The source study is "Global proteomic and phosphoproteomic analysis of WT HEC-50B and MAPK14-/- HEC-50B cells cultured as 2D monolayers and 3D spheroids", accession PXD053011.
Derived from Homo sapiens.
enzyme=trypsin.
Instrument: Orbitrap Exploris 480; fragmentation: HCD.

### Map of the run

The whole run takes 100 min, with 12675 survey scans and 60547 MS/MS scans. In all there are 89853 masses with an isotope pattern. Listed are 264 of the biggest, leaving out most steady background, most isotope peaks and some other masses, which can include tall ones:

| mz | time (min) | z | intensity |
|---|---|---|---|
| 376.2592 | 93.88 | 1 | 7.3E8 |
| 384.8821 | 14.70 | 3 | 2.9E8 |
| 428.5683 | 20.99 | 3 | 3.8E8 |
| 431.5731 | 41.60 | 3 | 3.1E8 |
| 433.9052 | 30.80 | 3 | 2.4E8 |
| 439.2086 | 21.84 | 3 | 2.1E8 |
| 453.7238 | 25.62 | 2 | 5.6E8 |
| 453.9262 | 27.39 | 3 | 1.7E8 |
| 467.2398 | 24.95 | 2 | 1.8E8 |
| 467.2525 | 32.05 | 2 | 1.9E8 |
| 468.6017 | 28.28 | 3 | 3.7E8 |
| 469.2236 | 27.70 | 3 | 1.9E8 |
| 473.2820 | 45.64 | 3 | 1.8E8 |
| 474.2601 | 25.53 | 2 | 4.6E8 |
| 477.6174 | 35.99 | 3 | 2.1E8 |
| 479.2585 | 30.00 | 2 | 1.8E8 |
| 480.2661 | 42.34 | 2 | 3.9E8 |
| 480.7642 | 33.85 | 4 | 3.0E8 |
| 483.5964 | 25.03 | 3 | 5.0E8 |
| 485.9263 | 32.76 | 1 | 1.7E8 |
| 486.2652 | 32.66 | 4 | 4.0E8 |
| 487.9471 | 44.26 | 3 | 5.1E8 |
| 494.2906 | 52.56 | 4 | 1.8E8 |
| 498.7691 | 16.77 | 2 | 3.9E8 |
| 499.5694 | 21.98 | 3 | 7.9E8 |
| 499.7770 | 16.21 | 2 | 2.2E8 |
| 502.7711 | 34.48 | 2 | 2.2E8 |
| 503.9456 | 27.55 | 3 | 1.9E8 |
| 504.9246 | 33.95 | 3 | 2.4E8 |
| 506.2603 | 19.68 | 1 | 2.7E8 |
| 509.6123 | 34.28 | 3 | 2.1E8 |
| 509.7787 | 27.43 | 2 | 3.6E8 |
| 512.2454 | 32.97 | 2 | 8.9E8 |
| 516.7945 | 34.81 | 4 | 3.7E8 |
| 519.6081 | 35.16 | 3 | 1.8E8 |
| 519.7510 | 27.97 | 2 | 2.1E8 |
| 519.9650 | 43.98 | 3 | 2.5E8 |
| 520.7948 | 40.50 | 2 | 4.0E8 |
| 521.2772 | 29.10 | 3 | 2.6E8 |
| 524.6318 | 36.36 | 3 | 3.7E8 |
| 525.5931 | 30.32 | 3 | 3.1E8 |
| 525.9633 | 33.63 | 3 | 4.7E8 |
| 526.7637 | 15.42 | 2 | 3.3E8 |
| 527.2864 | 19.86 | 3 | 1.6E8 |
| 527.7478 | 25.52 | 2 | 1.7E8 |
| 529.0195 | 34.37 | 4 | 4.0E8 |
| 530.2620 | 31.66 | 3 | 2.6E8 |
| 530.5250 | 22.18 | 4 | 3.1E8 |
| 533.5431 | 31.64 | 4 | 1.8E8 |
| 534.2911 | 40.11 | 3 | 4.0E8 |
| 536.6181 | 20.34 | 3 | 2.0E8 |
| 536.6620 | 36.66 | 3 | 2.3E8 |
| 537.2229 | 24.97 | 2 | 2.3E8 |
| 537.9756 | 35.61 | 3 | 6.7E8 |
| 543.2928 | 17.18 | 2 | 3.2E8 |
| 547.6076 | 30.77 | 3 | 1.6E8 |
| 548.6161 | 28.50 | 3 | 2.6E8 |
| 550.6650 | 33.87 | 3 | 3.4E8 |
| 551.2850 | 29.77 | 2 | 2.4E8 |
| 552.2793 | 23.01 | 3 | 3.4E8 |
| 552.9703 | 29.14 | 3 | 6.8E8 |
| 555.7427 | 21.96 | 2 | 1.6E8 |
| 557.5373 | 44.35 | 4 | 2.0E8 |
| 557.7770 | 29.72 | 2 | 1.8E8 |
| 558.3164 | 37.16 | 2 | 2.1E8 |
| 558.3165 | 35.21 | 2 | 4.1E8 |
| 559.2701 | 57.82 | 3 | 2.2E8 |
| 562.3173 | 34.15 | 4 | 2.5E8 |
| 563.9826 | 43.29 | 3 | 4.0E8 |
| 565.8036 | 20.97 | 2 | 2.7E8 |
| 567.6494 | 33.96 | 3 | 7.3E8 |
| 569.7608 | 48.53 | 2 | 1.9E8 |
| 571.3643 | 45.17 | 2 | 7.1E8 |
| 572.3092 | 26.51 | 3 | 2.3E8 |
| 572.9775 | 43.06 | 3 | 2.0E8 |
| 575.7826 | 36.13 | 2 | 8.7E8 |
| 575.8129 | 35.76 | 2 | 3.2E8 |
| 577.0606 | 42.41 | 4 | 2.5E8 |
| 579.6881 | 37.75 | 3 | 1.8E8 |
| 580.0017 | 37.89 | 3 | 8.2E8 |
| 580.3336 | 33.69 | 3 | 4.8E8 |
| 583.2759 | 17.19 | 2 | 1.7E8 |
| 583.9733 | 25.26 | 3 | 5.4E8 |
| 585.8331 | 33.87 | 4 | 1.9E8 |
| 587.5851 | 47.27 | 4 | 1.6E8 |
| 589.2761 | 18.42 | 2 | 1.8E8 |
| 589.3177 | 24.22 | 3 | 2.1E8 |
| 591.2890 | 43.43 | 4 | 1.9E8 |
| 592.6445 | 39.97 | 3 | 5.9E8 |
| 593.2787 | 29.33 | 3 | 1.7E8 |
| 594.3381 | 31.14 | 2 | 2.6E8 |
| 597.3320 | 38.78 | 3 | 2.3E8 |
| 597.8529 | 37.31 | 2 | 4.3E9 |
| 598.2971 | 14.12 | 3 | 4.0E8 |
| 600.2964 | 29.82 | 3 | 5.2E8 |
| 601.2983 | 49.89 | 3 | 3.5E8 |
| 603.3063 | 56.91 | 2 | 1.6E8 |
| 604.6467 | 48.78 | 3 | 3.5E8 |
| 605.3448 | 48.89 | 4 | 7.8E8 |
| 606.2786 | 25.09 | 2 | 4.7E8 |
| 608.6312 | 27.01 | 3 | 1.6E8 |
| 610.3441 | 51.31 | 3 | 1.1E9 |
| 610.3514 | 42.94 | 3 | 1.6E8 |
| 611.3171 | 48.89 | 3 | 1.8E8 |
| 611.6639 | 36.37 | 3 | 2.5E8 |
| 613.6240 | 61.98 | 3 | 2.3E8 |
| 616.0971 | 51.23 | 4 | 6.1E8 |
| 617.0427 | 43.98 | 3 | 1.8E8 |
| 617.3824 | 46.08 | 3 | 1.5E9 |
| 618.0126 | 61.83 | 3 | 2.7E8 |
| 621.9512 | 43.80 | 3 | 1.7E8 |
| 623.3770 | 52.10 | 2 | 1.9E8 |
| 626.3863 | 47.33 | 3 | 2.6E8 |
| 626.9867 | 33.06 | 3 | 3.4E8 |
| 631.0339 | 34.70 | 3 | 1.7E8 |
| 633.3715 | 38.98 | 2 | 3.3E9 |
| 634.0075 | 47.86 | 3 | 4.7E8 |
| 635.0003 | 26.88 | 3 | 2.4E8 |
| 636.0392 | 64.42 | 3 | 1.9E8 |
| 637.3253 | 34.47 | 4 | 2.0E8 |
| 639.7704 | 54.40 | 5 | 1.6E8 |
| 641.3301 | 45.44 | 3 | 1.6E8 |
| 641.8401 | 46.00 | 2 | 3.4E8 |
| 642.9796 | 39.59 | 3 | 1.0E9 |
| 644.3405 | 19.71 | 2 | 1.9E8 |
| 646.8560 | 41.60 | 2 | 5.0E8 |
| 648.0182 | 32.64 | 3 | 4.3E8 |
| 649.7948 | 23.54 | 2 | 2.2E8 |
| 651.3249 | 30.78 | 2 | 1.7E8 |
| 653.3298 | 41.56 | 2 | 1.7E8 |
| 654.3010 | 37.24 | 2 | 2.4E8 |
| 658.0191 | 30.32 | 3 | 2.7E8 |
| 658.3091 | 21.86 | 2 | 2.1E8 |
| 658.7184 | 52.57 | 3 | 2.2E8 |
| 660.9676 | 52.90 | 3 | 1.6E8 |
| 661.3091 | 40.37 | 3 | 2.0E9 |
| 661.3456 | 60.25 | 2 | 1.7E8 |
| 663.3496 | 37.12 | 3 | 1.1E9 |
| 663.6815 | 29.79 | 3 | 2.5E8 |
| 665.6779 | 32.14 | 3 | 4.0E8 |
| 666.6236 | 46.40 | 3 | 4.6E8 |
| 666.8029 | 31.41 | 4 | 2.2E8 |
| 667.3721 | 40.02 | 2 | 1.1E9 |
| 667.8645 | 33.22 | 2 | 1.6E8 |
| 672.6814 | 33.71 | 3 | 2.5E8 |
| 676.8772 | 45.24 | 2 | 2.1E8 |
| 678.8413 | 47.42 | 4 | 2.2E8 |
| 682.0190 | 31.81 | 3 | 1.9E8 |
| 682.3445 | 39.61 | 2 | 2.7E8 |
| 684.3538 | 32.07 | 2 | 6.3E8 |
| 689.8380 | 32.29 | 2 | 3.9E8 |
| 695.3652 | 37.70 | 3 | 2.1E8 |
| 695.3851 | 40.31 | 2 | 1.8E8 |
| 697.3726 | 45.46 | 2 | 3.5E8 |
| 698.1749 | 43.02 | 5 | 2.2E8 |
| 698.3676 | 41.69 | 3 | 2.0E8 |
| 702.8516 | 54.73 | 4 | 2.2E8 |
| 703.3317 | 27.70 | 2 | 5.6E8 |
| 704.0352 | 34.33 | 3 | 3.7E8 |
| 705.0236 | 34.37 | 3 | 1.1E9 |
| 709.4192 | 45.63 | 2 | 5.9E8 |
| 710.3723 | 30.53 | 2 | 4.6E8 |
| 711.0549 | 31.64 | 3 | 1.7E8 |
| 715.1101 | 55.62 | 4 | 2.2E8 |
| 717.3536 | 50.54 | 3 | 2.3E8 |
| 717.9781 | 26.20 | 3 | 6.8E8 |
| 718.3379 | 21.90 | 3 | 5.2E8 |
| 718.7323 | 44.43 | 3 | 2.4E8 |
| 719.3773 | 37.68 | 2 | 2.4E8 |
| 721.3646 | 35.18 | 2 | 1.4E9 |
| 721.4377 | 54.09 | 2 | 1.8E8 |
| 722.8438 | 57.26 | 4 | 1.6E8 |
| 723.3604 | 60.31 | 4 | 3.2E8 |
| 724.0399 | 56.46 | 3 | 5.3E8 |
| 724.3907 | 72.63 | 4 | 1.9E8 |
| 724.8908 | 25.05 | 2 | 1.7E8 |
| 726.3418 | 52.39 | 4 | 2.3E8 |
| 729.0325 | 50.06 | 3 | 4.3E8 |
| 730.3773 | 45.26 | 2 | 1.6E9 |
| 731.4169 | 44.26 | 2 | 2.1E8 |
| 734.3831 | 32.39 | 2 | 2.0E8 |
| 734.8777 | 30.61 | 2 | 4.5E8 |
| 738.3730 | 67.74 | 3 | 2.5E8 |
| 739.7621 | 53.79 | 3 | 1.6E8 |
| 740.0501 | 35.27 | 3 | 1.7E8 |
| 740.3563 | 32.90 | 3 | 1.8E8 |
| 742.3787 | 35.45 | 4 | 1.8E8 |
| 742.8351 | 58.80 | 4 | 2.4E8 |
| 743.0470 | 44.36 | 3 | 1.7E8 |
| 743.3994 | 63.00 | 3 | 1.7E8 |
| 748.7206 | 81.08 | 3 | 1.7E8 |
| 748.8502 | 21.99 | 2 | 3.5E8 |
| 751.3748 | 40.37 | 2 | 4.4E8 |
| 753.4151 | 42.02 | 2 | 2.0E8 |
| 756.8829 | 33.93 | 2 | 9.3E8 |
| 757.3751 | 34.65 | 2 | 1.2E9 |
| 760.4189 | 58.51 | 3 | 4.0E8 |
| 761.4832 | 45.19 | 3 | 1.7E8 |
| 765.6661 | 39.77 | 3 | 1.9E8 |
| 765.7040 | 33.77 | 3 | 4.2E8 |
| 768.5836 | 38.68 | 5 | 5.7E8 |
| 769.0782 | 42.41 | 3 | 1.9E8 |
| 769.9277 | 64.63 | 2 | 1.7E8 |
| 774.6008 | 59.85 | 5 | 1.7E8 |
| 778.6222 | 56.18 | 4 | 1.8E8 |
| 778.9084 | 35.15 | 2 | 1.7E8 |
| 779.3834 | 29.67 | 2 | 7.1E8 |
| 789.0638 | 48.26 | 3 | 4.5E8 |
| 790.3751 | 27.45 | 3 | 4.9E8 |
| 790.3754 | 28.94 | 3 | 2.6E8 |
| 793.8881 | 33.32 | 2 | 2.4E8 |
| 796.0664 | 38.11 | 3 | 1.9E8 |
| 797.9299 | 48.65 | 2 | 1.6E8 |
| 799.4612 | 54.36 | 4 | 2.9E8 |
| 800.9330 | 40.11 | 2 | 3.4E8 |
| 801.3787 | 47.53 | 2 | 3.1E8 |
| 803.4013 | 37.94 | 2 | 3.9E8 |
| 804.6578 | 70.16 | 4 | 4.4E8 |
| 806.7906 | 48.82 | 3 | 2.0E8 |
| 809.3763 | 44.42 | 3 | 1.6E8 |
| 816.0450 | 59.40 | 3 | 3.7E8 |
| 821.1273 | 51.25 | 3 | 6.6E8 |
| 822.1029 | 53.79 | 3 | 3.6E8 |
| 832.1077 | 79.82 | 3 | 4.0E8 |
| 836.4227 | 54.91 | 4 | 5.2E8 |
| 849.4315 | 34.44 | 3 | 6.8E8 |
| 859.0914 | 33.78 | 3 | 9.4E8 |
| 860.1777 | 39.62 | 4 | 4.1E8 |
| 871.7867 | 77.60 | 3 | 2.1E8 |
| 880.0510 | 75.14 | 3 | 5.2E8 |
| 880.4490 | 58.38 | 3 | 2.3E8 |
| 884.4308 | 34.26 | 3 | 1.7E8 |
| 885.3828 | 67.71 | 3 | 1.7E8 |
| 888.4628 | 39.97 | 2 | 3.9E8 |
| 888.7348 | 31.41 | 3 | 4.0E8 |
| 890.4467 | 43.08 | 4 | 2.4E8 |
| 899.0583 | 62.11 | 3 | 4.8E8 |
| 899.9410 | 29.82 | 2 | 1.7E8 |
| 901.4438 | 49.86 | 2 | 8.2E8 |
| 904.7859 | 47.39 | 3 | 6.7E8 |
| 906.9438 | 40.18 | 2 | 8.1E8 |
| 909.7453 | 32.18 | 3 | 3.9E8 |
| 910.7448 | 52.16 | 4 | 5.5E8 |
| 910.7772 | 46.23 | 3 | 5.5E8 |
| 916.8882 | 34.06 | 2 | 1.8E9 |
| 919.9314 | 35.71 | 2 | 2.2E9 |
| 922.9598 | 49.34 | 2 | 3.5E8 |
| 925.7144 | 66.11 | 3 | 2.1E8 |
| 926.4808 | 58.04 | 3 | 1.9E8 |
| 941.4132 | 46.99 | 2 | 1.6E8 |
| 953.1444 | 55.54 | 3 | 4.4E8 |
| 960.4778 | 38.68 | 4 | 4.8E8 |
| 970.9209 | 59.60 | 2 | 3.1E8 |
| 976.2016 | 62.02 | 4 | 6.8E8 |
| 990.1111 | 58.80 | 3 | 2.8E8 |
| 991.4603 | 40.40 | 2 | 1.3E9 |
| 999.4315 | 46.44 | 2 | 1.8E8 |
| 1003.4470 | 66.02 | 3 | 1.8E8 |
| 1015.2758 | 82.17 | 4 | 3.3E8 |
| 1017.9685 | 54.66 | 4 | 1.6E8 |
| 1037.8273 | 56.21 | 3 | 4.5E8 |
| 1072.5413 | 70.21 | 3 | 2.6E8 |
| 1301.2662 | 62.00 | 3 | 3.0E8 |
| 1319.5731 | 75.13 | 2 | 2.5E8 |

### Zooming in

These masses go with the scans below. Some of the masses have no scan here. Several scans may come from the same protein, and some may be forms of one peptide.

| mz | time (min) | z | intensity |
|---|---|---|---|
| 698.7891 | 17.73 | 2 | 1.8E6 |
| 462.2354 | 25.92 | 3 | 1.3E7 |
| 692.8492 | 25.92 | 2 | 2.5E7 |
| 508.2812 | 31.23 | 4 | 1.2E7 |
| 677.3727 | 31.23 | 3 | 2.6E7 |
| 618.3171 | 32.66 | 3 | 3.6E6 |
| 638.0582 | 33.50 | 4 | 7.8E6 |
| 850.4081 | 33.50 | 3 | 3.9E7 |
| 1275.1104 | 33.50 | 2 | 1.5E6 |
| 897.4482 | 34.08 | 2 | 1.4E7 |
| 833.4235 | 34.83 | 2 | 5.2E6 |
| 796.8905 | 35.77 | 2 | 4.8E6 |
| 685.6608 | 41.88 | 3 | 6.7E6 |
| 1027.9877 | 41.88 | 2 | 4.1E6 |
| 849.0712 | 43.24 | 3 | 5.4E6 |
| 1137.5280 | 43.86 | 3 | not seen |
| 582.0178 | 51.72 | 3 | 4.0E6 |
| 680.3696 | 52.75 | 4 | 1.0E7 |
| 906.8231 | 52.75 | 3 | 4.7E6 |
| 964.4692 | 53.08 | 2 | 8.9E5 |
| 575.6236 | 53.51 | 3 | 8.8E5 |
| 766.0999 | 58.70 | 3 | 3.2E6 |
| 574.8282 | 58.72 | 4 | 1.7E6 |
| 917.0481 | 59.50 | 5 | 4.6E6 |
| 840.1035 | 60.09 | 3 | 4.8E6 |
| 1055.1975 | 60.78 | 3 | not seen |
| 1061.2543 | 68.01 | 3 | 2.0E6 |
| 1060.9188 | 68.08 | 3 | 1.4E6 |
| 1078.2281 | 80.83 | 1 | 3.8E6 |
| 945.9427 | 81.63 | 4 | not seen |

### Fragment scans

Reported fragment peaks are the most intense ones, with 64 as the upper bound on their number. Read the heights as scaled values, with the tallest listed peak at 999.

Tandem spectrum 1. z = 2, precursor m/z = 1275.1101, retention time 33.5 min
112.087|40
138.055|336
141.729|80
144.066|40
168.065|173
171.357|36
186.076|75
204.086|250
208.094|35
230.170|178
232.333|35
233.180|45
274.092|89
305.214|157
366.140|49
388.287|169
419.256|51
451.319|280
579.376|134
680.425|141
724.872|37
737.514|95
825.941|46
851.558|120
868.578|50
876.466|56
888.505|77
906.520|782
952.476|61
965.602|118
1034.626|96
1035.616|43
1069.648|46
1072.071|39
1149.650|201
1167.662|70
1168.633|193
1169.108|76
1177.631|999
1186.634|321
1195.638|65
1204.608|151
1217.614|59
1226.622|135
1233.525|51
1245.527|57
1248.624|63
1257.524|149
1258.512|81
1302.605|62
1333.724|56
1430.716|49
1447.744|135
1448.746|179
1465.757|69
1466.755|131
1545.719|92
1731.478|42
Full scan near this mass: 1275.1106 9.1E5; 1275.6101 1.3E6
What it could be:
1) [TMTpro]-NK[TMTpro]NS[Phospho]DGGS[Phospho]DPETQK[TMTpro] | 0.99
Protein: WW domain-binding protein 4 (WBP4, O75554)
Peaks accounted for: 305.214 (tag ion), 419.256 (b1), 451.319 (y1), 579.376 (y2), 680.425 (y3), 851.558 (b2), 888.505 (y5-H2O), 906.520 (y5), 965.602 (b3), 1034.626 (b4-H3PO4), 1149.650 (b5-H3PO4), 1204.608 (y9-H3PO4), 1545.719 (b9-H3PO4)

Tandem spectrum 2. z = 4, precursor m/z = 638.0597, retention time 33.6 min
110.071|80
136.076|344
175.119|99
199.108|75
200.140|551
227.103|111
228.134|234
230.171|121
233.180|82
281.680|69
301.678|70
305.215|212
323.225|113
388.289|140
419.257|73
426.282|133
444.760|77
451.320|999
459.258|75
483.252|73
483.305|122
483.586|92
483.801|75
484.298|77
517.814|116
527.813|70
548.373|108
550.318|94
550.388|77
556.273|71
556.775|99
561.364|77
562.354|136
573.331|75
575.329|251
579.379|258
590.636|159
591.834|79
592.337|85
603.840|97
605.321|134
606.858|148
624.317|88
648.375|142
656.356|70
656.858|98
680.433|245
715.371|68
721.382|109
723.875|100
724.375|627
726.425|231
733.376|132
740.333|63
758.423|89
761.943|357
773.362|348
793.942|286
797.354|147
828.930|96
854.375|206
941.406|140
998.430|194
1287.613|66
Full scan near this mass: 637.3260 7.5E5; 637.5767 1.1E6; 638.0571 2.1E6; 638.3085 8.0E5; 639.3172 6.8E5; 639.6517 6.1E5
Same neutral mass as scan 1, at another charge and at about the same time. The peaks in common include scan 1's b1, y1, y2 and y3.
What it could be:
1) [TMTpro]-NK[TMTpro]NS[Phospho]DGGS[Phospho]DPETQK[TMTpro] | 0.95
Protein: WW domain-binding protein 4 (WBP4, O75554)
Peaks accounted for: 281.680 (y2-NH3++), 305.215 (tag ion), 419.257 (b1), 426.282 (b2++), 444.760 (y5-H2O++), 451.320 (y1), 483.305 (b3++), 517.814 (b4-H3PO4++), 561.364 (y2-H2O), 562.354 (y2-NH3), 575.329 (b5-H3PO4++), 579.379 (y2), 603.840 (b6-H3PO4++), 624.317 (b5++), 680.433 (y3), 773.362 (b9-H3PO4++), 1287.613 (b6-NH3)

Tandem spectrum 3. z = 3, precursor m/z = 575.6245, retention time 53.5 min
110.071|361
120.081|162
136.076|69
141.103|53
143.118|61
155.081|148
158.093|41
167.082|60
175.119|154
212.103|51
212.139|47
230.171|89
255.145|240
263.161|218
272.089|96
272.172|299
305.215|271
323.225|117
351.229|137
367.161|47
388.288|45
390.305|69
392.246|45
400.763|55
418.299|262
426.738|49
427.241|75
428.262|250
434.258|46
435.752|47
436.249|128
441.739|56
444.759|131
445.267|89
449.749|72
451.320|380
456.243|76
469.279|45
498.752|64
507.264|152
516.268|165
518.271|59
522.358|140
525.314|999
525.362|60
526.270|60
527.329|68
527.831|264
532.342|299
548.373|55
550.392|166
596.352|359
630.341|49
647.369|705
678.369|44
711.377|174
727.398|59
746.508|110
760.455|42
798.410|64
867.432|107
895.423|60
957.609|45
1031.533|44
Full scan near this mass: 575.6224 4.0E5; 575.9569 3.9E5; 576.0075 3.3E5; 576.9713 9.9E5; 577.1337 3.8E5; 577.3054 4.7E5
What it could be:
1) [TMTpro]-LNDLS[Phospho]SDAPGVPR | 0.90
2) [TMTpro]-LNDLSS[Phospho]DAPGVPR | 0.10
Protein: Cyclic AMP-responsive element-binding protein 1 (CREB1, P16220)
Peaks accounted for (first sequence): 155.081 (internal PG), 158.093 (y1-NH3), 175.119 (y1), 255.145 (y2-NH3), 263.161 (y5++), 272.172 (y2), 305.215 (tag ion), 390.305 (a1), 418.299 (b1), 428.262 (y4), 525.314 (y5), 532.342 (b2), 596.352 (y6), 630.341 (b3-NH3), 647.369 (b3), 711.377 (y7), 760.455 (b4), 798.410 (y8), 867.432 (y9-H3PO4), 1031.533 (b7-H3PO4)

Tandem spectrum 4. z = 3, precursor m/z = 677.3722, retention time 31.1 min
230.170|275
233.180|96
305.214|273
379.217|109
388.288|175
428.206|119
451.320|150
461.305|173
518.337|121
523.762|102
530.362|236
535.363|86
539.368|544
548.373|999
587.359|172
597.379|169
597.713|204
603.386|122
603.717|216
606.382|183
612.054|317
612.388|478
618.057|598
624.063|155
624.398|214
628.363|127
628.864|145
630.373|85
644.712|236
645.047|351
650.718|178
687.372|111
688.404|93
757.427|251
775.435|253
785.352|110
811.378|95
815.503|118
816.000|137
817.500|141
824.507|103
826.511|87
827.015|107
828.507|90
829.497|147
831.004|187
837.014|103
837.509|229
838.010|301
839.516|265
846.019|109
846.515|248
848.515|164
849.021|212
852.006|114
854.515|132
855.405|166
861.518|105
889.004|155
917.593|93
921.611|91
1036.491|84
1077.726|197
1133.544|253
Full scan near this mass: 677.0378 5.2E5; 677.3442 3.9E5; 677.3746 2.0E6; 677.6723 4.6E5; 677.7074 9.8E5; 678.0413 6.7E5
What it could be:
1) [TMTpro]-GRS[Phospho]TS[Phospho]PK[TMTpro]PK[TMTpro] | 0.90
2) [TMTpro]-GRST[Phospho]S[Phospho]PK[TMTpro]PK[TMTpro] | 0.10
Protein: E3 ubiquitin-protein ligase MYCBP2 (MYCBP2, O75592)
Peaks accounted for (first sequence): 305.214 (tag ion), 428.206 (b5-H3PO4++), 451.320 (y1), 518.337 (b2), 530.362 (y2-H2O), 539.368 (y4++), 548.373 (y2), 587.359 (b3-H3PO4), 624.398 (y6-H3PO4++), 644.712 (precursor-H3PO4+++), 645.047 (precursor-H3PO4+++ iso1), 688.404 (b4-H3PO4), 855.405 (b5-H3PO4), 1077.726 (y4)

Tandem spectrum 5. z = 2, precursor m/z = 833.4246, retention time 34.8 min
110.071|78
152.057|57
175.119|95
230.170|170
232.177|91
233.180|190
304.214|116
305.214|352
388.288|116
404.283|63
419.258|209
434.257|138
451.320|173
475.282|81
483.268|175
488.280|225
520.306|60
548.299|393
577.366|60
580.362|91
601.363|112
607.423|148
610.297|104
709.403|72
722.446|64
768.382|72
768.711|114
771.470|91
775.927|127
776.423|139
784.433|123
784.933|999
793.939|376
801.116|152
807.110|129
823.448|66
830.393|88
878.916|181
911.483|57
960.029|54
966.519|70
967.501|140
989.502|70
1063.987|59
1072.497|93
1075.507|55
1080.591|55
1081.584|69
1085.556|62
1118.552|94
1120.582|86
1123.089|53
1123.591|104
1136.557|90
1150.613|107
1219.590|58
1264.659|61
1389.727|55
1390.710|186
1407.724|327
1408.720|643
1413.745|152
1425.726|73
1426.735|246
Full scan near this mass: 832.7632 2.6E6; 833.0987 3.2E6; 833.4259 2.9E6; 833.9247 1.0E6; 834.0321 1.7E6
What it could be:
1) [TMTpro]-NS[Phospho]LGSNEEK[TMTpro] | 0.90
Protein: WW domain-binding protein 4 (WBP4, O75554)
Peaks accounted for: 305.214 (tag ion), 419.258 (b1), 451.320 (y1), 488.280 (b2-H3PO4), 580.362 (y2), 601.363 (b3-H3PO4), 709.403 (y3), 784.433 (precursor-H3PO4++), 823.448 (y4), 967.501 (y6), 1080.591 (y7)

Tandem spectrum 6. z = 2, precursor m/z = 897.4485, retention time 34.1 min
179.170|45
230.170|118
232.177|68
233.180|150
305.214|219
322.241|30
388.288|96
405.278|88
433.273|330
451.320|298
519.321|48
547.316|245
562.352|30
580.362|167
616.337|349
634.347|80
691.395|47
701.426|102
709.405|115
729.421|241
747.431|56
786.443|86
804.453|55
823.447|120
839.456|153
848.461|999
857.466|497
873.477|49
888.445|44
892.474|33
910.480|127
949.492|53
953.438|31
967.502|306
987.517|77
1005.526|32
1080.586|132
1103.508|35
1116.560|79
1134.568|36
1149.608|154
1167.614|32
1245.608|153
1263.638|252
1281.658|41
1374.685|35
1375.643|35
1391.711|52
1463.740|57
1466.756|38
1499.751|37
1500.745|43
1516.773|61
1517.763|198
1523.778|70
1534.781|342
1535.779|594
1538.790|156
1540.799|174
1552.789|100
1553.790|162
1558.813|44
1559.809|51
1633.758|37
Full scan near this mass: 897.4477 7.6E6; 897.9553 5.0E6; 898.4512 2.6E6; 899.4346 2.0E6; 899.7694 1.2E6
Compared with scan 5, the neutral mass is about 128.05 Da heavier. Shared peaks include scan 5's y1, y2, y3, y4, y6 and y7. Shifted by that mass: scan 5's b1 to 547.316 (b2 here).
What it could be:
1) [TMTpro]-QNS[Phospho]LGSNEEK[TMTpro] | 0.60
2) [TMTpro]-QNSLGS[Phospho]NEEK[TMTpro] | 0.35
Protein: WW domain-binding protein 4 (WBP4, O75554)
Peaks accounted for (first sequence): 305.214 (tag ion), 405.278 (a1), 433.273 (b1), 451.320 (y1), 519.321 (a2), 547.316 (b2), 562.352 (y2-H2O), 580.362 (y2), 616.337 (b3-H3PO4), 691.395 (y3-H2O), 709.405 (y3), 729.421 (b4-H3PO4), 786.443 (b5-H3PO4), 823.447 (y4), 848.461 (precursor-H3PO4++), 873.477 (b6-H3PO4), 888.445 (precursor-H2O++), 892.474 (y5-H2O), 910.480 (y5), 949.492 (y6-H2O), 953.438 (b6-H2O), 967.502 (y6), 987.517 (b7-H3PO4), 1080.586 (y7), 1116.560 (b8-H3PO4), 1149.608 (y8-H3PO4), 1245.608 (b9-H3PO4)

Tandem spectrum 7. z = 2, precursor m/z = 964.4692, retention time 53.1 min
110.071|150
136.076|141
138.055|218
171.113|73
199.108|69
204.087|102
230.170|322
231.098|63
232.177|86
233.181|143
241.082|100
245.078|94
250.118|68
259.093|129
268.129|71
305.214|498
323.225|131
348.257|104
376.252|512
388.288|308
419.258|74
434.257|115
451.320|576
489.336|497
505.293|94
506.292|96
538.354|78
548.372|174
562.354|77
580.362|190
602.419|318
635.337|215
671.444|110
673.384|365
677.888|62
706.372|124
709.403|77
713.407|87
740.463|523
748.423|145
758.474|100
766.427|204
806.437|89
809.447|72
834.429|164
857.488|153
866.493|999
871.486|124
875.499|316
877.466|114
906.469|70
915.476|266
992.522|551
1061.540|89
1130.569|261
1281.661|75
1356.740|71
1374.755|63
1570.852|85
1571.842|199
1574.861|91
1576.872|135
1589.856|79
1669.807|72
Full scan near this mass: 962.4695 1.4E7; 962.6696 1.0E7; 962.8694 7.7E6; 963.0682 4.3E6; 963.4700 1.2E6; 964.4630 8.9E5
What it could be:
1) [TMTpro]-ALLS[Phospho]S[Phospho]PEGEEK[TMTpro] | 0.99
Protein: E3 ubiquitin-protein ligase MYCBP2 (MYCBP2, O75592)
Peaks accounted for: 305.214 (tag ion), 348.257 (a1), 376.252 (b1), 451.320 (y1), 489.336 (b2), 562.354 (y2-H2O), 580.362 (y2), 602.419 (b3), 671.444 (b4-H3PO4), 709.403 (y3), 748.423 (y4-H2O), 766.427 (y4), 877.466 (y5-H2O), 915.476 (precursor-H3PO4++), 992.522 (y6), 1061.540 (y7-H3PO4)

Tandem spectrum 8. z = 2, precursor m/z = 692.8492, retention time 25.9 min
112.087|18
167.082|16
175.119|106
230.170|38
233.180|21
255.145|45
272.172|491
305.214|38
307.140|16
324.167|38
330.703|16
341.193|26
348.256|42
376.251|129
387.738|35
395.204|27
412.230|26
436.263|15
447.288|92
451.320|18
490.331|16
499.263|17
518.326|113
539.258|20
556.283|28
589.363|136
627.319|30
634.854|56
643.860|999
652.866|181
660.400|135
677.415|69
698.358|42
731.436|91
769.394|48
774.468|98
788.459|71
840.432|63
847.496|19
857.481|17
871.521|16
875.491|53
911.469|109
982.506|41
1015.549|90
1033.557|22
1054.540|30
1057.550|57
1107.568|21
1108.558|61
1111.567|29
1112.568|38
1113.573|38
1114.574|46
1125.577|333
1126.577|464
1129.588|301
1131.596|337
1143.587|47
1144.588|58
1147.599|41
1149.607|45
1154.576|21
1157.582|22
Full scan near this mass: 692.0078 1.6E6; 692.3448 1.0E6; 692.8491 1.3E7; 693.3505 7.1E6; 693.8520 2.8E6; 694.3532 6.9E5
What it could be:
1) [TMTpro]-AAAAAAGSGT[Phospho]PR | 0.99
Protein: DNA polymerase epsilon subunit 4 (POLE4, Q9NR33)
Peaks accounted for: 112.087 (imm(R-NH3)), 175.119 (y1), 255.145 (y2-NH3), 272.172 (y2), 305.214 (tag ion), 348.256 (a1), 376.251 (b1), 412.230 (y4-H3PO4), 447.288 (b2), 490.331 (a3), 499.263 (y5-H3PO4), 518.326 (b3), 556.283 (y6-H3PO4), 589.363 (b4), 627.319 (y7-H3PO4), 643.860 (precursor-H3PO4++), 660.400 (b5), 698.358 (y8-H3PO4), 731.436 (b6), 769.394 (y9-H3PO4), 788.459 (b7), 840.432 (y10-H3PO4), 847.496 (a8), 857.481 (b8-H2O), 875.491 (b8), 911.469 (y11-H3PO4), 1015.549 (b10-H3PO4)

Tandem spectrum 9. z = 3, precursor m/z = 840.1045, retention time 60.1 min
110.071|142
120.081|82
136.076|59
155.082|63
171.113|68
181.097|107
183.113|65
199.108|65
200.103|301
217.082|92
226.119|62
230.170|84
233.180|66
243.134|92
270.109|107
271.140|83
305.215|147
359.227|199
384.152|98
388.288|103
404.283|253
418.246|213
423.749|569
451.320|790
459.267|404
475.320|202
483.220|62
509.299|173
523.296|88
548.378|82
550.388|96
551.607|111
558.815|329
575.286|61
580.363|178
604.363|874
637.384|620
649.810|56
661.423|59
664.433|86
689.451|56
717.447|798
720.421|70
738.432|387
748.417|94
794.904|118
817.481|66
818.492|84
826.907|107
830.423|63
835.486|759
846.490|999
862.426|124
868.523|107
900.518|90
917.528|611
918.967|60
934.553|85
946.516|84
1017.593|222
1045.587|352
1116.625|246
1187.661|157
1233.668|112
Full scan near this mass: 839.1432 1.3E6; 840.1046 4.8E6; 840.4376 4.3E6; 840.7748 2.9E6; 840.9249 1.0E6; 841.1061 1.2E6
What it could be:
1) [TMTpro]-VAELEAQAASEVT[Phospho]PTGEK[TMTpro] | 0.98
Protein: Homer protein homolog 3 (HOMER3, Q9NSC5)
Peaks accounted for: 171.113 (internal PT-CO), 181.097 (internal PT-H2O), 199.108 (internal PT), 200.103 (internal AQ), 217.082 (internal SE), 243.134 (internal EL), 271.140 (internal AQA), 305.215 (tag ion), 404.283 (b1), 418.246 (y5++), 451.320 (y1), 475.320 (b2), 509.299 (y7-H3PO4++), 580.363 (y2), 604.363 (b3), 637.384 (y3), 689.451 (a4), 717.447 (b4), 720.421 (y4-H2O), 738.432 (y4), 817.481 (y5-H2O), 818.492 (a5), 835.486 (y5), 846.490 (b5), 917.528 (b6), 1017.593 (y7-H3PO4), 1045.587 (b7), 1116.625 (b8), 1187.661 (b9), 1233.668 (y9-H3PO4)

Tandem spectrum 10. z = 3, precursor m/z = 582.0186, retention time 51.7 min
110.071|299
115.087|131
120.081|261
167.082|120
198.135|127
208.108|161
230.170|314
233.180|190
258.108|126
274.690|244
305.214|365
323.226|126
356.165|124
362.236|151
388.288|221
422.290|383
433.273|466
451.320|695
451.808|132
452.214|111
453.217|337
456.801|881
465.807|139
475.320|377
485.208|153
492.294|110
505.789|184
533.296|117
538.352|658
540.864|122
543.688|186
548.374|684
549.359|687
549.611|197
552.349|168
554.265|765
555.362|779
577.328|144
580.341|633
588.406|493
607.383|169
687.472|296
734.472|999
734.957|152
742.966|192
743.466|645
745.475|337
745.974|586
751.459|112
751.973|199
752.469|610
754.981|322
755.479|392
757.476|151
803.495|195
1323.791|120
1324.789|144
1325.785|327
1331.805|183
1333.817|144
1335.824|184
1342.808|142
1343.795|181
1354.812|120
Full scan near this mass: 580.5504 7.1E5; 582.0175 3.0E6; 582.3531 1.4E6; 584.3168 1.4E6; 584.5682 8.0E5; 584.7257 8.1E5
What it could be:
1) [TMTpro]-GLLVRS[Phospho]PVSK[TMTpro] | 0.99
Protein: Disrupted in schizophrenia 1 protein (DISC1, Q9NRI5)
Peaks accounted for: 305.214 (tag ion), 362.236 (b1), 422.290 (b5++), 451.320 (y1), 456.801 (b6-H3PO4++), 475.320 (b2), 505.789 (b6++), 538.352 (y2), 549.359 (precursor-H3PO4+++), 588.406 (b3), 687.472 (b4), 734.472 (y4), 803.495 (y5-H3PO4)

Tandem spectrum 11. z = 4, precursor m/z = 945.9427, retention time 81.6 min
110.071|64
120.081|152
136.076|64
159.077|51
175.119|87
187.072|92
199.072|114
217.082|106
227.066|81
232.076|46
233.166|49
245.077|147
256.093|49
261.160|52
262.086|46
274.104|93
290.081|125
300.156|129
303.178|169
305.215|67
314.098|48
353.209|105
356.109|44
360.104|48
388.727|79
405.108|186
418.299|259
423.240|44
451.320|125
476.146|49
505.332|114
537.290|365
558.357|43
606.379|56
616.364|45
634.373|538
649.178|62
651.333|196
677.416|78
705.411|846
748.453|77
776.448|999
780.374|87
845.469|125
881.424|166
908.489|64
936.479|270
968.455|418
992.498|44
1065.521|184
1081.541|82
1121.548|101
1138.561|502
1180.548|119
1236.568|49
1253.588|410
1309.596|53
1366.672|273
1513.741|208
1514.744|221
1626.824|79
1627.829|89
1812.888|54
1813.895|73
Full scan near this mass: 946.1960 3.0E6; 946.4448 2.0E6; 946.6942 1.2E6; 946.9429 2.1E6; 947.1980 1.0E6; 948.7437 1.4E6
What it could be:
1) [TMTpro]-LSEAAC[Carbamidomethyl]EDEDSASEGLGELFLDGLSTENPHGAR | 0.99
Protein: Tetratricopeptide repeat protein 4 (TTC4, O95801)
Peaks accounted for: 110.071 (imm(H)), 120.081 (imm(F)), 159.077 (internal SA), 175.119 (y1), 187.072 (internal EG), 199.072 (internal SE-H2O), 217.082 (internal SE), 227.066 (internal ED-H2O), 232.076 (internal AC[Carbamidomethyl]), 233.166 (internal LF-CO), 245.077 (internal ED), 256.093 (internal DSA-H2O), 261.160 (internal LF), 262.086 (internal C[Carbamidomethyl]E-CO), 274.104 (internal DSA), 290.081 (internal C[Carbamidomethyl]E), 300.156 (internal EGL), 303.178 (y3), 305.215 (tag ion), 360.104 (internal DED), 405.108 (internal C[Carbamidomethyl]ED), 418.299 (b1), 476.146 (internal AC[Carbamidomethyl]ED), 505.332 (b2), 537.290 (y5), 606.379 (a3), 616.364 (b3-H2O), 634.373 (b3), 651.333 (y6), 677.416 (a4), 705.411 (b4), 748.453 (a5), 776.448 (b5), 780.374 (y7), 881.424 (y8), 908.489 (a6), 936.479 (b6), 968.455 (y9), 1065.521 (b7), 1081.541 (y10), 1138.561 (y11), 1180.548 (b8), 1253.588 (y12), 1309.596 (b9), 1366.672 (y13), 1513.741 (y14), 1514.744 (y14 iso1), 1626.824 (y15), 1627.829 (y15 iso1), 1812.888 (y17), 1813.895 (y17 iso1)

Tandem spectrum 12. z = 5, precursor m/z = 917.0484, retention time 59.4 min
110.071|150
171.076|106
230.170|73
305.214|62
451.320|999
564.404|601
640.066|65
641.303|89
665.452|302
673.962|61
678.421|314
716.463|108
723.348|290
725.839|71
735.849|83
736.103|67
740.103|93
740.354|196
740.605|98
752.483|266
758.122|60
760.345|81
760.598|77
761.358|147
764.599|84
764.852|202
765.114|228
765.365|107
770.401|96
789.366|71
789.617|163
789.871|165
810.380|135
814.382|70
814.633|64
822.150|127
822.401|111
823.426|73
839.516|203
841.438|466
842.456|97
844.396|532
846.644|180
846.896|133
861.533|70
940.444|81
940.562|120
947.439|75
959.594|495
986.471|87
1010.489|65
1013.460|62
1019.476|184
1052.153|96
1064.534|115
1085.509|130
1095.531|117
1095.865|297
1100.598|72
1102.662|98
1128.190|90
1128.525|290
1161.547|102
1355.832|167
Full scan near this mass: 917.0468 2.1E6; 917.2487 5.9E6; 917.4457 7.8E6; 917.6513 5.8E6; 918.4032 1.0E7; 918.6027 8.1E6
What it could be:
1) [TMTpro]-DSTDSPGSENRAPS[Phospho]PHVVQENLHSEVVEVC[Carbamidomethyl]TSSTLK[TMTpro] | 0.85
Protein: E3 ubiquitin-protein ligase MYCBP2 (MYCBP2, O75592)
Peaks accounted for: 110.071 (imm(H)), 305.214 (tag ion), 451.320 (y1), 564.404 (y2), 641.303 (internal PGSENR), 665.452 (y3), 673.962 (b16+++), 723.348 (b4), 725.839 (b11++), 752.483 (y4), 761.358 (b12++), 810.380 (b5), 839.516 (y5), 844.396 (b14-H3PO4++), 940.562 (y6), 1052.153 (b26+++), 1100.598 (y7), 1128.190 (b28+++), 1128.525 (b28+++ iso1)

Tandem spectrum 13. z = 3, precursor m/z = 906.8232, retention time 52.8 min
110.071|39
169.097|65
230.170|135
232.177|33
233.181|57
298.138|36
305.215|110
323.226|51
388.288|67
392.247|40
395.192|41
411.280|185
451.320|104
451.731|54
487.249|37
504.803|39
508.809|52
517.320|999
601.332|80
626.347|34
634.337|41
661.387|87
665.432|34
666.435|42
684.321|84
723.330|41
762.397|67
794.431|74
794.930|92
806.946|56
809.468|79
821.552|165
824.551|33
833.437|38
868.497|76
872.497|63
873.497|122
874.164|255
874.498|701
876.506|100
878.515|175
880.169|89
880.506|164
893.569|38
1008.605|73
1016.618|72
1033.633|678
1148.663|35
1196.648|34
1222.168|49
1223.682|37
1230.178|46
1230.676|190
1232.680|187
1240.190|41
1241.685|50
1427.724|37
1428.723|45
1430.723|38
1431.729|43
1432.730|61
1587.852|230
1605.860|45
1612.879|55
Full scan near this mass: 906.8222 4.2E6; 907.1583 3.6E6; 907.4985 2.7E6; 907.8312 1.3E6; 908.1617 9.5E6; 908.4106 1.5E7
What it could be:
1) [TMTpro]-SK[TMTpro]S[Phospho]DSYTLDPDTLRK[TMTpro] | 0.98
Protein: E3 ubiquitin-protein ligase MYCBP2 (MYCBP2, O75592)
Peaks accounted for: 305.215 (tag ion), 392.247 (b1), 411.280 (y4++), 451.320 (y1), 504.803 (b4-H3PO4++), 508.809 (y6-NH3++), 517.320 (y6++), 794.431 (b9-H3PO4++), 794.930 (b9-H3PO4++ iso1), 806.946 (y11++), 821.552 (y4), 824.551 (b2), 874.164 (precursor-H3PO4+++), 874.498 (precursor-H3PO4+++ iso1), 893.569 (b3-H3PO4), 1008.605 (b4-H3PO4), 1033.633 (y6), 1148.663 (y7), 1587.852 (b9-H3PO4), 1612.879 (y11)

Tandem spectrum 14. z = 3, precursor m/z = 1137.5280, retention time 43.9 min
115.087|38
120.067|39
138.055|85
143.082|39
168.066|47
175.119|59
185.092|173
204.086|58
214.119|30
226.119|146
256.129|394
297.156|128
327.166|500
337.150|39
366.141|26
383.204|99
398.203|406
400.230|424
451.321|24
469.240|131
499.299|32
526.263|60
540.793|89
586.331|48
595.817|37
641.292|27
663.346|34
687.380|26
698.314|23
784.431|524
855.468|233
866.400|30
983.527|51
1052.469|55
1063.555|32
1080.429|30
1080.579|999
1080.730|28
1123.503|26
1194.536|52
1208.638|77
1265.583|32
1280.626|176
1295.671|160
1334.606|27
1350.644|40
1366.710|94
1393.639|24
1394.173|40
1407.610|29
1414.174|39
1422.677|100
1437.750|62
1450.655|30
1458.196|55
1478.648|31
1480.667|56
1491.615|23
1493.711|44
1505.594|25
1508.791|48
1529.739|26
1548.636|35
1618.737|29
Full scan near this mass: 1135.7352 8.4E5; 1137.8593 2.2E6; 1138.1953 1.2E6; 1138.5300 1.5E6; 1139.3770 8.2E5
What it could be:
1) [Acetyl]-AAAAAAGSGT[Phospho]PREEEGPAGEAAASQPQAPTSVPGAR | 0.90
2) [Acetyl]-AAAAAAGS[Phospho]GTPREEEGPAGEAAASQPQAPTSVPGAR | 0.05
Protein: DNA polymerase epsilon subunit 4 (POLE4, Q9NR33)
Peaks accounted for (first sequence): 115.087 (internal AA-CO), 143.082 (internal AA), 175.119 (y1), 185.092 (b2), 214.119 (internal AAA), 226.119 (internal QP), 256.129 (b3), 297.156 (internal PQA), 327.166 (b4), 383.204 (y4-NH3), 398.203 (b5), 400.230 (y4), 469.240 (b6), 499.299 (y5), 526.263 (b7), 540.793 (y11++), 586.331 (y6), 595.817 (y12-H2O++), 641.292 (internal PREEE), 687.380 (y7), 698.314 (internal PREEEG), 784.431 (y8), 855.468 (y9), 983.527 (y10), 1063.555 (y11-NH3), 1080.579 (y11), 1208.638 (y12), 1280.626 (y26++), 1295.671 (y13), 1350.644 (y28-H3PO4++), 1366.710 (y14), 1393.639 (b15-H3PO4), 1394.173 (y29-H3PO4++), 1422.677 (y30-H3PO4++), 1437.750 (y15), 1450.655 (b16-H3PO4), 1458.196 (y31-H3PO4++), 1491.615 (b15), 1493.711 (y32-H3PO4++), 1508.791 (y16), 1548.636 (b16), 1618.737 (b35++)

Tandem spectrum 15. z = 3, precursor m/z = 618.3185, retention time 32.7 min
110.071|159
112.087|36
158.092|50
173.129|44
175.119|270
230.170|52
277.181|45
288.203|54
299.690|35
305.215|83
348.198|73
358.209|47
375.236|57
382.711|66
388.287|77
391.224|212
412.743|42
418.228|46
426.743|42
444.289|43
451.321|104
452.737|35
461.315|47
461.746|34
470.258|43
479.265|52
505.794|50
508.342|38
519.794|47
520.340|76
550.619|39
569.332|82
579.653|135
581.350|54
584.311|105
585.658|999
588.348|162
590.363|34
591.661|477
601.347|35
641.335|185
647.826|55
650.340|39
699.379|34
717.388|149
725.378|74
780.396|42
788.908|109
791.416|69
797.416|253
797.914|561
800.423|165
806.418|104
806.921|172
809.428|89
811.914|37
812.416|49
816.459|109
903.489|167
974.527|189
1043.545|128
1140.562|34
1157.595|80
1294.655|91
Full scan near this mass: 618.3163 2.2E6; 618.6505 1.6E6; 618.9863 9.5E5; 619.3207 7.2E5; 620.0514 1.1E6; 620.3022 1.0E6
What it could be:
1) [TMTpro]-RHNS[Phospho]ASVENVSLR | 0.99
Protein: Insulin receptor substrate 2 (IRS2, Q9Y4H2)
Peaks accounted for: 110.071 (imm(H)), 112.087 (imm(R-NH3)), 158.092 (y1-NH3), 175.119 (y1), 288.203 (y2), 299.690 (b2++), 305.215 (tag ion), 348.198 (b3-NH3++), 358.209 (y3-NH3), 375.236 (y3), 391.224 (b4-H3PO4++), 426.743 (b5-H3PO4++), 461.315 (b1), 470.258 (b6-H3PO4++), 519.794 (b7-H3PO4++), 581.350 (b2-NH3), 584.311 (b8-H3PO4++), 585.658 (precursor-H3PO4+++), 588.348 (y5), 641.335 (b9-H3PO4++), 647.826 (y12-H3PO4++), 699.379 (y6-H2O), 717.388 (y6), 816.459 (y7), 903.489 (y8), 974.527 (y9), 1043.545 (y10-H3PO4), 1157.595 (y11-H3PO4), 1294.655 (y12-H3PO4)

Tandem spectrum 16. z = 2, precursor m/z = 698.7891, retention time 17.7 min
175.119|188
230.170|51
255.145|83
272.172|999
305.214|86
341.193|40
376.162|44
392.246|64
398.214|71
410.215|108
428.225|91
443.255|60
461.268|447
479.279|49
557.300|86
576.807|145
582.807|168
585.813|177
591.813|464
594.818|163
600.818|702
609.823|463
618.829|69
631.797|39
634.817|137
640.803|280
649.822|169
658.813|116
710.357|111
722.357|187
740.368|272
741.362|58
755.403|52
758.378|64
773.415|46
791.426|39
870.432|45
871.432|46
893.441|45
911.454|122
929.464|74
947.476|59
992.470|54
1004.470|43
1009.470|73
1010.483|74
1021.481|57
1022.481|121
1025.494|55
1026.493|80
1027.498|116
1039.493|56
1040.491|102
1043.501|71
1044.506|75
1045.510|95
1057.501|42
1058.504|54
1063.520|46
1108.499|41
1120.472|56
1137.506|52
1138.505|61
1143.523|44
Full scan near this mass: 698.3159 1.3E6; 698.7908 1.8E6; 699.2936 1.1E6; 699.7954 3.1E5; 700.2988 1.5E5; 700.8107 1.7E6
What it could be:
1) [TMTpro]-SS[Phospho]PSGASS[Phospho]PR | 0.80
Protein: E3 ubiquitin-protein ligase MYCBP2 (MYCBP2, O75592), if the peptide is right
Peaks accounted for: 175.119 (y1), 255.145 (y2-NH3), 272.172 (y2), 305.214 (tag ion), 341.193 (y3-H3PO4), 392.246 (b1), 428.225 (y4-H3PO4), 461.268 (b2-H3PO4), 740.368 (y8-H3PO4), 773.415 (b6-H3PO4)

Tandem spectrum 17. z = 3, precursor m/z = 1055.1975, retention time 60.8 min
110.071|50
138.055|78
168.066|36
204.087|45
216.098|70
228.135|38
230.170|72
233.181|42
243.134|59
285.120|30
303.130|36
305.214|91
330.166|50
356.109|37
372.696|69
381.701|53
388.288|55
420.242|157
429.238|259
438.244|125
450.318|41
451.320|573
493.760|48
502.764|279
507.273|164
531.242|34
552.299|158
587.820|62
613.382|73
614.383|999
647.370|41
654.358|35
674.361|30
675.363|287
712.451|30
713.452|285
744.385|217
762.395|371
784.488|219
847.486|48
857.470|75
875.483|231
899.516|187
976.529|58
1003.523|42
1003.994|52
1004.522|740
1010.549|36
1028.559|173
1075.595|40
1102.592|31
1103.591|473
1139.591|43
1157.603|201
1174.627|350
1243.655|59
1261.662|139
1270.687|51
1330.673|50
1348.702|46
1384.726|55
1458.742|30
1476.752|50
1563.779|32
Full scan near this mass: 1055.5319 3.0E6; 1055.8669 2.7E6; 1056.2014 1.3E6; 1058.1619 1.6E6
What it could be:
1) [TMTpro]-DSPASLEVASSQSSENLEEDAVYK[TMTpro] | 0.99
Protein: Caspase-4 (CASP4, P49662)
Peaks accounted for: 216.098 (internal SQ), 228.135 (internal NL), 243.134 (internal LE), 285.120 (internal SSQ-H2O), 303.130 (internal SSQ), 305.214 (tag ion), 330.166 (internal SLE), 420.242 (b1), 451.320 (y1), 507.273 (b2), 614.383 (y2), 647.370 (a4), 675.363 (b4), 713.452 (y3), 744.385 (b5-H2O), 762.395 (b5), 784.488 (y4), 847.486 (a6), 857.470 (b6-H2O), 875.483 (b6), 899.516 (y5), 976.529 (a7), 1004.522 (b7), 1010.549 (y6-H2O), 1028.559 (y6), 1075.595 (a8), 1103.591 (b8), 1139.591 (y7-H2O), 1157.603 (y7), 1174.627 (b9), 1243.655 (b10-H2O), 1261.662 (b10), 1270.687 (y8), 1330.673 (b11-H2O), 1348.702 (b11), 1384.726 (y9), 1458.742 (b12-H2O), 1476.752 (b12), 1563.779 (b13)

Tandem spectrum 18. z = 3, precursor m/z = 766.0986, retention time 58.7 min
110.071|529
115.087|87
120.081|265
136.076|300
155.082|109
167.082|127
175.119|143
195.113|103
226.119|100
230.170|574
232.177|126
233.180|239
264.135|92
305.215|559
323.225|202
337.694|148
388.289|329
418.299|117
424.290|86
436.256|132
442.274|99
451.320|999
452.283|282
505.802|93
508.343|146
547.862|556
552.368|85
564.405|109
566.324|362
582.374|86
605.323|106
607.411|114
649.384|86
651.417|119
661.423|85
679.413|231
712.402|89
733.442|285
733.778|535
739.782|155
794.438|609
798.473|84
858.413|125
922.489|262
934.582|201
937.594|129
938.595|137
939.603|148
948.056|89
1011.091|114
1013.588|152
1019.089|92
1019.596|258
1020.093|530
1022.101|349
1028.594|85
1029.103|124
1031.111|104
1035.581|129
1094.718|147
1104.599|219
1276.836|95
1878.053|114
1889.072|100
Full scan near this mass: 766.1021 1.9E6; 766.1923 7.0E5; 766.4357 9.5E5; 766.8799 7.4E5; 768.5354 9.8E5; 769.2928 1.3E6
What it could be:
1) [TMTpro]-FNIDQIS[Phospho]PNK[TMTpro]K[TMTpro] | 0.99
Protein: Caspase-4 (CASP4, P49662)
Peaks accounted for: 120.081 (imm(F)), 305.215 (tag ion), 424.290 (a1), 451.320 (y1), 452.283 (b1), 547.862 (y4++), 566.324 (b2), 582.374 (y5-H3PO4++), 651.417 (a3), 679.413 (b3), 733.442 (precursor-H3PO4+++), 733.778 (precursor-H3PO4+++ iso1), 794.438 (b4), 922.489 (b5), 1035.581 (b6), 1094.718 (y4), 1104.599 (b7-H3PO4), 1276.836 (y6-H3PO4)

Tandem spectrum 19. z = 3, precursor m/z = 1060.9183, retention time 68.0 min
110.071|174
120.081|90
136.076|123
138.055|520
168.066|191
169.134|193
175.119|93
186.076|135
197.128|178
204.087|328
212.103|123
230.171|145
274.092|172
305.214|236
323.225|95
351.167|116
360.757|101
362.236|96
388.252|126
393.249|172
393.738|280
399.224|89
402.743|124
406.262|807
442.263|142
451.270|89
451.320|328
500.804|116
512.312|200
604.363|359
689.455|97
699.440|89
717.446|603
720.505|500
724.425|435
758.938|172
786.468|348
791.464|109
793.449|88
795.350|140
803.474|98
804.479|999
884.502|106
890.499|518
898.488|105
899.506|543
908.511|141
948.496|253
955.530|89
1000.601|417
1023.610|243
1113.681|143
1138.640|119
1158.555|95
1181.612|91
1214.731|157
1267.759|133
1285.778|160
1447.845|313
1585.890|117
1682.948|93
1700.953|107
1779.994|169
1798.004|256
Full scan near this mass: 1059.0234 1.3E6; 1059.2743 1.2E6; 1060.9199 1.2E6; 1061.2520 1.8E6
What it could be:
1) [TMTpro]-TPTISPVITAPPSS[Phospho]PVLDTSDIRK[TMTpro] | 0.98
Protein: Protein bicaudal D homolog 1 (BICD1, Q96G01)
Peaks accounted for: 169.134 (internal PV-CO), 197.128 (internal PV), 305.214 (tag ion), 360.757 (y3++), 399.224 (internal PTIS), 406.262 (b1), 451.320 (y1), 512.312 (y6++), 604.363 (b3), 689.455 (a4), 699.440 (b4-H2O), 717.446 (b4), 720.505 (y3), 724.425 (y10++), 758.938 (y11-H3PO4++), 786.468 (b5-H2O), 804.479 (b5), 899.506 (y14-H3PO4++), 948.496 (y14++), 1000.601 (b7), 1023.610 (y6), 1113.681 (b8), 1138.640 (y7), 1214.731 (b9), 1267.759 (b10-H2O), 1285.778 (b10), 1447.845 (y10), 1700.953 (y13-H3PO4), 1798.004 (y14-H3PO4)

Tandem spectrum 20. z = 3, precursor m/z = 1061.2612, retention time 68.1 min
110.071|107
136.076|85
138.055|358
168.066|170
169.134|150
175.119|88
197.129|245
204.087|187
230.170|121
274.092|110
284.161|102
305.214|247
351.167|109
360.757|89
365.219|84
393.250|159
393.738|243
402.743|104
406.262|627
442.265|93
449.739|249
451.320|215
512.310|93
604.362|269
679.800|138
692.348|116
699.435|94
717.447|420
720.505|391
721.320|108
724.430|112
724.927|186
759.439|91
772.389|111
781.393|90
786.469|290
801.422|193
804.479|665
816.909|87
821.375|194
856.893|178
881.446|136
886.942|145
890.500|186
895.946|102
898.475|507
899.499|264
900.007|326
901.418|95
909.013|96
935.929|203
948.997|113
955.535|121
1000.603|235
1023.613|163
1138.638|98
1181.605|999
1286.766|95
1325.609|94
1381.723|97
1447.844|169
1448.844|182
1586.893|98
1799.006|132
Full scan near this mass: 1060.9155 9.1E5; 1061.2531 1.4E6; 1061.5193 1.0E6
What it could be:
1) [TMTpro]-TPTISPVITAPPSS[Phospho]PVLDTSDIRK[TMTpro] picked at isotope +1 | 0.75
2) [TMTpro]-TPTISPVITAPPS[Phospho]SPVLDTSDIRK[TMTpro] picked at isotope +1 | 0.10
Protein: Protein bicaudal D homolog 1 (BICD1, Q96G01)
Peaks accounted for (first sequence): 284.161 (internal SPV), 305.214 (tag ion), 360.757 (y3++), 406.262 (b1), 451.320 (y1), 512.310 (y6++), 604.362 (b3), 699.435 (b4-H2O), 717.447 (b4), 720.505 (y3), 724.430 (y10++), 724.927 (y10++ iso1), 786.469 (b5-H2O), 804.479 (b5), 899.499 (y14-H3PO4++), 900.007 (y14-H3PO4++ iso1), 1000.603 (b7), 1023.613 (y6), 1138.638 (y7), 1447.844 (y10), 1448.844 (y10 iso1)

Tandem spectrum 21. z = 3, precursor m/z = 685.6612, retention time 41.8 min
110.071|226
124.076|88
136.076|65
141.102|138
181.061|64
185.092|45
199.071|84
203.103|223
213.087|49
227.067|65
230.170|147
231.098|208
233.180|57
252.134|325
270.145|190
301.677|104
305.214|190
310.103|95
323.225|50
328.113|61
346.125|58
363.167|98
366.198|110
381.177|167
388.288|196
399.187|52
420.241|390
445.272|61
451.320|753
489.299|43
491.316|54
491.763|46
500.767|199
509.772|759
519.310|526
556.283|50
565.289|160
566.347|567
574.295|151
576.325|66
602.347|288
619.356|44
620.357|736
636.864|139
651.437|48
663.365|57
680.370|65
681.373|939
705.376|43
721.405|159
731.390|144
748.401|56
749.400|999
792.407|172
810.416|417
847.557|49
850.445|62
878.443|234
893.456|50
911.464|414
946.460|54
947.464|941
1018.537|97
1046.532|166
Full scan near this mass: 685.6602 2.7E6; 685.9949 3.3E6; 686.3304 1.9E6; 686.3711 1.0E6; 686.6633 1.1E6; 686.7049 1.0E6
What it could be:
1) [TMTpro]-DVTEES[Phospho]VTEDDK[TMTpro] | 0.99
Protein: Overexpressed in colon carcinoma 1 protein (OCC1, Q8TAD7)
Peaks accounted for: 203.103 (internal TE-CO), 213.087 (internal TE-H2O), 231.098 (internal TE), 305.214 (tag ion), 328.113 (internal TED-H2O), 346.125 (internal TED), 420.241 (b1), 451.320 (y1), 491.316 (a2), 519.310 (b2), 566.347 (y2), 602.347 (b3-H2O), 620.357 (b3), 663.365 (y3-H2O), 681.373 (y3), 721.405 (a4), 731.390 (b4-H2O), 749.400 (b4), 792.407 (y4-H2O), 810.416 (y4), 850.445 (a5), 878.443 (b5), 893.456 (y5-H2O), 911.464 (y5), 947.464 (b6-H3PO4), 1046.532 (b7-H3PO4)

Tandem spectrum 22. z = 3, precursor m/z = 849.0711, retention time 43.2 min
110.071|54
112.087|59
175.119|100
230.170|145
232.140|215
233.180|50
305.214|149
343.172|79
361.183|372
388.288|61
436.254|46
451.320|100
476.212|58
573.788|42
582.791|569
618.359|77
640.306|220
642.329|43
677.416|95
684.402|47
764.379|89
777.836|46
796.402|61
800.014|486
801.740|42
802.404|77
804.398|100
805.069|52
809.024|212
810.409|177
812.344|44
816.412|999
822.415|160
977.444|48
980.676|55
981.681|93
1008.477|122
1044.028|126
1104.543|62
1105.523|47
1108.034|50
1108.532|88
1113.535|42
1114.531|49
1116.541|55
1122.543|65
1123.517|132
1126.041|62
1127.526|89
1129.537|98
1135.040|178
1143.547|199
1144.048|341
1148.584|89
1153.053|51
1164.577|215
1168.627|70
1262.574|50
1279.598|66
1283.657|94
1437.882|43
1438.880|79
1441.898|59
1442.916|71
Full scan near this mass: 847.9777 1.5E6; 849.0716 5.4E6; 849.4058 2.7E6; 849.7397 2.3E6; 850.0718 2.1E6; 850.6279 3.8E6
What it could be:
1) [TMTpro]-SK[TMTpro]S[Phospho]C[Carbamidomethyl]DDGLNTFRDEGR | 0.75
2) [TMTpro]-S[Phospho]K[TMTpro]SC[Carbamidomethyl]DDGLNTFRDEGR | 0.25
Protein: Rho GTPase-activating protein 23 (ARHGAP23, Q9P227)
Peaks accounted for (first sequence): 112.087 (imm(R-NH3)), 175.119 (y1), 232.140 (y2), 305.214 (tag ion), 343.172 (y3-H2O), 361.183 (y3), 476.212 (y4), 573.788 (y10-H2O++), 582.791 (y10++), 640.306 (y11++), 642.329 (b6-H3PO4++), 777.836 (y13++), 812.344 (y14-H3PO4++), 816.412 (precursor-H3PO4+++), 977.444 (y8-NH3), 1044.028 (b13-H3PO4++), 1164.577 (y10), 1168.627 (b5-H3PO4), 1262.574 (y11-NH3), 1279.598 (y11), 1283.657 (b6-H3PO4)

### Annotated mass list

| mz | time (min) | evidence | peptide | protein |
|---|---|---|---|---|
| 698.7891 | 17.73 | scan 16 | [TMTpro]-SS[Phospho]PSGASS[Phospho]PR (uncertain) | MYCBP2, if the peptide is right |
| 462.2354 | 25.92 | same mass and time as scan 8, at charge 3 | [TMTpro]-AAAAAAGSGT[Phospho]PR | POLE4 |
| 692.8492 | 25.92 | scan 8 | [TMTpro]-AAAAAAGSGT[Phospho]PR | POLE4 |
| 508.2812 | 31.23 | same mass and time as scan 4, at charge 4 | [TMTpro]-GRS[Phospho]TS[Phospho]PK[TMTpro]PK[TMTpro] (site uncertain) | MYCBP2 |
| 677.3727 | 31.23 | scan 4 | [TMTpro]-GRS[Phospho]TS[Phospho]PK[TMTpro]PK[TMTpro] (site uncertain) | MYCBP2 |
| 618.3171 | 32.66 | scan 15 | [TMTpro]-RHNS[Phospho]ASVENVSLR | IRS2 |
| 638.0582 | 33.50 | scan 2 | [TMTpro]-NK[TMTpro]NS[Phospho]DGGS[Phospho]DPETQK[TMTpro] | WBP4 |
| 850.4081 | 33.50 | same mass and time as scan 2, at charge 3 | [TMTpro]-NK[TMTpro]NS[Phospho]DGGS[Phospho]DPETQK[TMTpro] | WBP4 |
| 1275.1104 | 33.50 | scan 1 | [TMTpro]-NK[TMTpro]NS[Phospho]DGGS[Phospho]DPETQK[TMTpro] | WBP4 |
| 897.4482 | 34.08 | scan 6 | [TMTpro]-QNS[Phospho]LGSNEEK[TMTpro] (site uncertain) | WBP4 |
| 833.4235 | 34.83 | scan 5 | [TMTpro]-NS[Phospho]LGSNEEK[TMTpro] | WBP4 |
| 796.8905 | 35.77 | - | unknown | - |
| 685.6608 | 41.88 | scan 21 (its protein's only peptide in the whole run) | [TMTpro]-DVTEES[Phospho]VTEDDK[TMTpro] | OCC1 (rests on one peptide) |
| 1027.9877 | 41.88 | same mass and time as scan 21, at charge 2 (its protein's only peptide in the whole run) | [TMTpro]-DVTEES[Phospho]VTEDDK[TMTpro] | OCC1 (rests on one peptide) |
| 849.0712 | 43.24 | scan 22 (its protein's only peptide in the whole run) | [TMTpro]-SK[TMTpro]S[Phospho]C[Carbamidomethyl]DDGLNTFRDEGR (site uncertain) | ARHGAP23 (rests on one peptide) |
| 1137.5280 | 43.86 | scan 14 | [Acetyl]-AAAAAAGSGT[Phospho]PREEEGPAGEAAASQPQAPTSVPGAR (site uncertain) | POLE4 |
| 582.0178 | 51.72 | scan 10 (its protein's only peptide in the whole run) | [TMTpro]-GLLVRS[Phospho]PVSK[TMTpro] | DISC1 (rests on one peptide) |
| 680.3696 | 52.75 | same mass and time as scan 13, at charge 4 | [TMTpro]-SK[TMTpro]S[Phospho]DSYTLDPDTLRK[TMTpro] | MYCBP2 |
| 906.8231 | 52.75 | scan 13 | [TMTpro]-SK[TMTpro]S[Phospho]DSYTLDPDTLRK[TMTpro] | MYCBP2 |
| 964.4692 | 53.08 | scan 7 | [TMTpro]-ALLS[Phospho]S[Phospho]PEGEEK[TMTpro] | MYCBP2 |
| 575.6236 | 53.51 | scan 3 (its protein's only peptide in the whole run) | [TMTpro]-LNDLS[Phospho]SDAPGVPR (site uncertain) | CREB1 (rests on one peptide) |
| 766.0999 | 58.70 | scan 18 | [TMTpro]-FNIDQIS[Phospho]PNK[TMTpro]K[TMTpro] | CASP4 |
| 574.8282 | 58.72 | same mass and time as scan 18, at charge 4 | [TMTpro]-FNIDQIS[Phospho]PNK[TMTpro]K[TMTpro] | CASP4 |
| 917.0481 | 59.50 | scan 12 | [TMTpro]-DSTDSPGSENRAPS[Phospho]PHVVQENLHSEVVEVC[Carbamidomethyl]TSSTLK[TMTpro] | MYCBP2 |
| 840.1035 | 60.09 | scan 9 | [TMTpro]-VAELEAQAASEVT[Phospho]PTGEK[TMTpro] | HOMER3 |
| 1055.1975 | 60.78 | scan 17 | [TMTpro]-DSPASLEVASSQSSENLEEDAVYK[TMTpro] | CASP4 |
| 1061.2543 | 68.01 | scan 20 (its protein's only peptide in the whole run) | [TMTpro]-TPTISPVITAPPSS[Phospho]PVLDTSDIRK[TMTpro] picked at isotope +1 (site uncertain) | BICD1 (rests on one peptide) |
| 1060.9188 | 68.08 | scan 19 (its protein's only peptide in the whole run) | [TMTpro]-TPTISPVITAPPSS[Phospho]PVLDTSDIRK[TMTpro] | BICD1 (rests on one peptide) |
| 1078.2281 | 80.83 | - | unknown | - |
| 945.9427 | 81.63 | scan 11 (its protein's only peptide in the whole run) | [TMTpro]-LSEAAC[Carbamidomethyl]EDEDSASEGLGELFLDGLSTENPHGAR | TTC4 (rests on one peptide) |

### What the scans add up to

- Scans 1, 2, 5 and 6: 3 peptides of WW domain-binding protein 4 (WBP4, O75554). These scans cover residues 255-268 and 275-284 of its 376 residues.
- Scans 4, 7, 12 and 13: 4 peptides of E3 ubiquitin-protein ligase MYCBP2 (MYCBP2, O75592). These scans cover residues 2869-2883, 2894-2902, 2907-2942 and 3928-3938 of its 4678 residues. Scan 16 may belong here too.
- Scans 8 and 14: 2 peptides of DNA polymerase epsilon subunit 4 (POLE4, Q9NR33). These scans cover residues 2-37 of its 117 residues.
- Scans 17 and 18: 2 peptides of Caspase-4 (CASP4, P49662). These scans cover residues 77-87 and 270-293 of its 377 residues.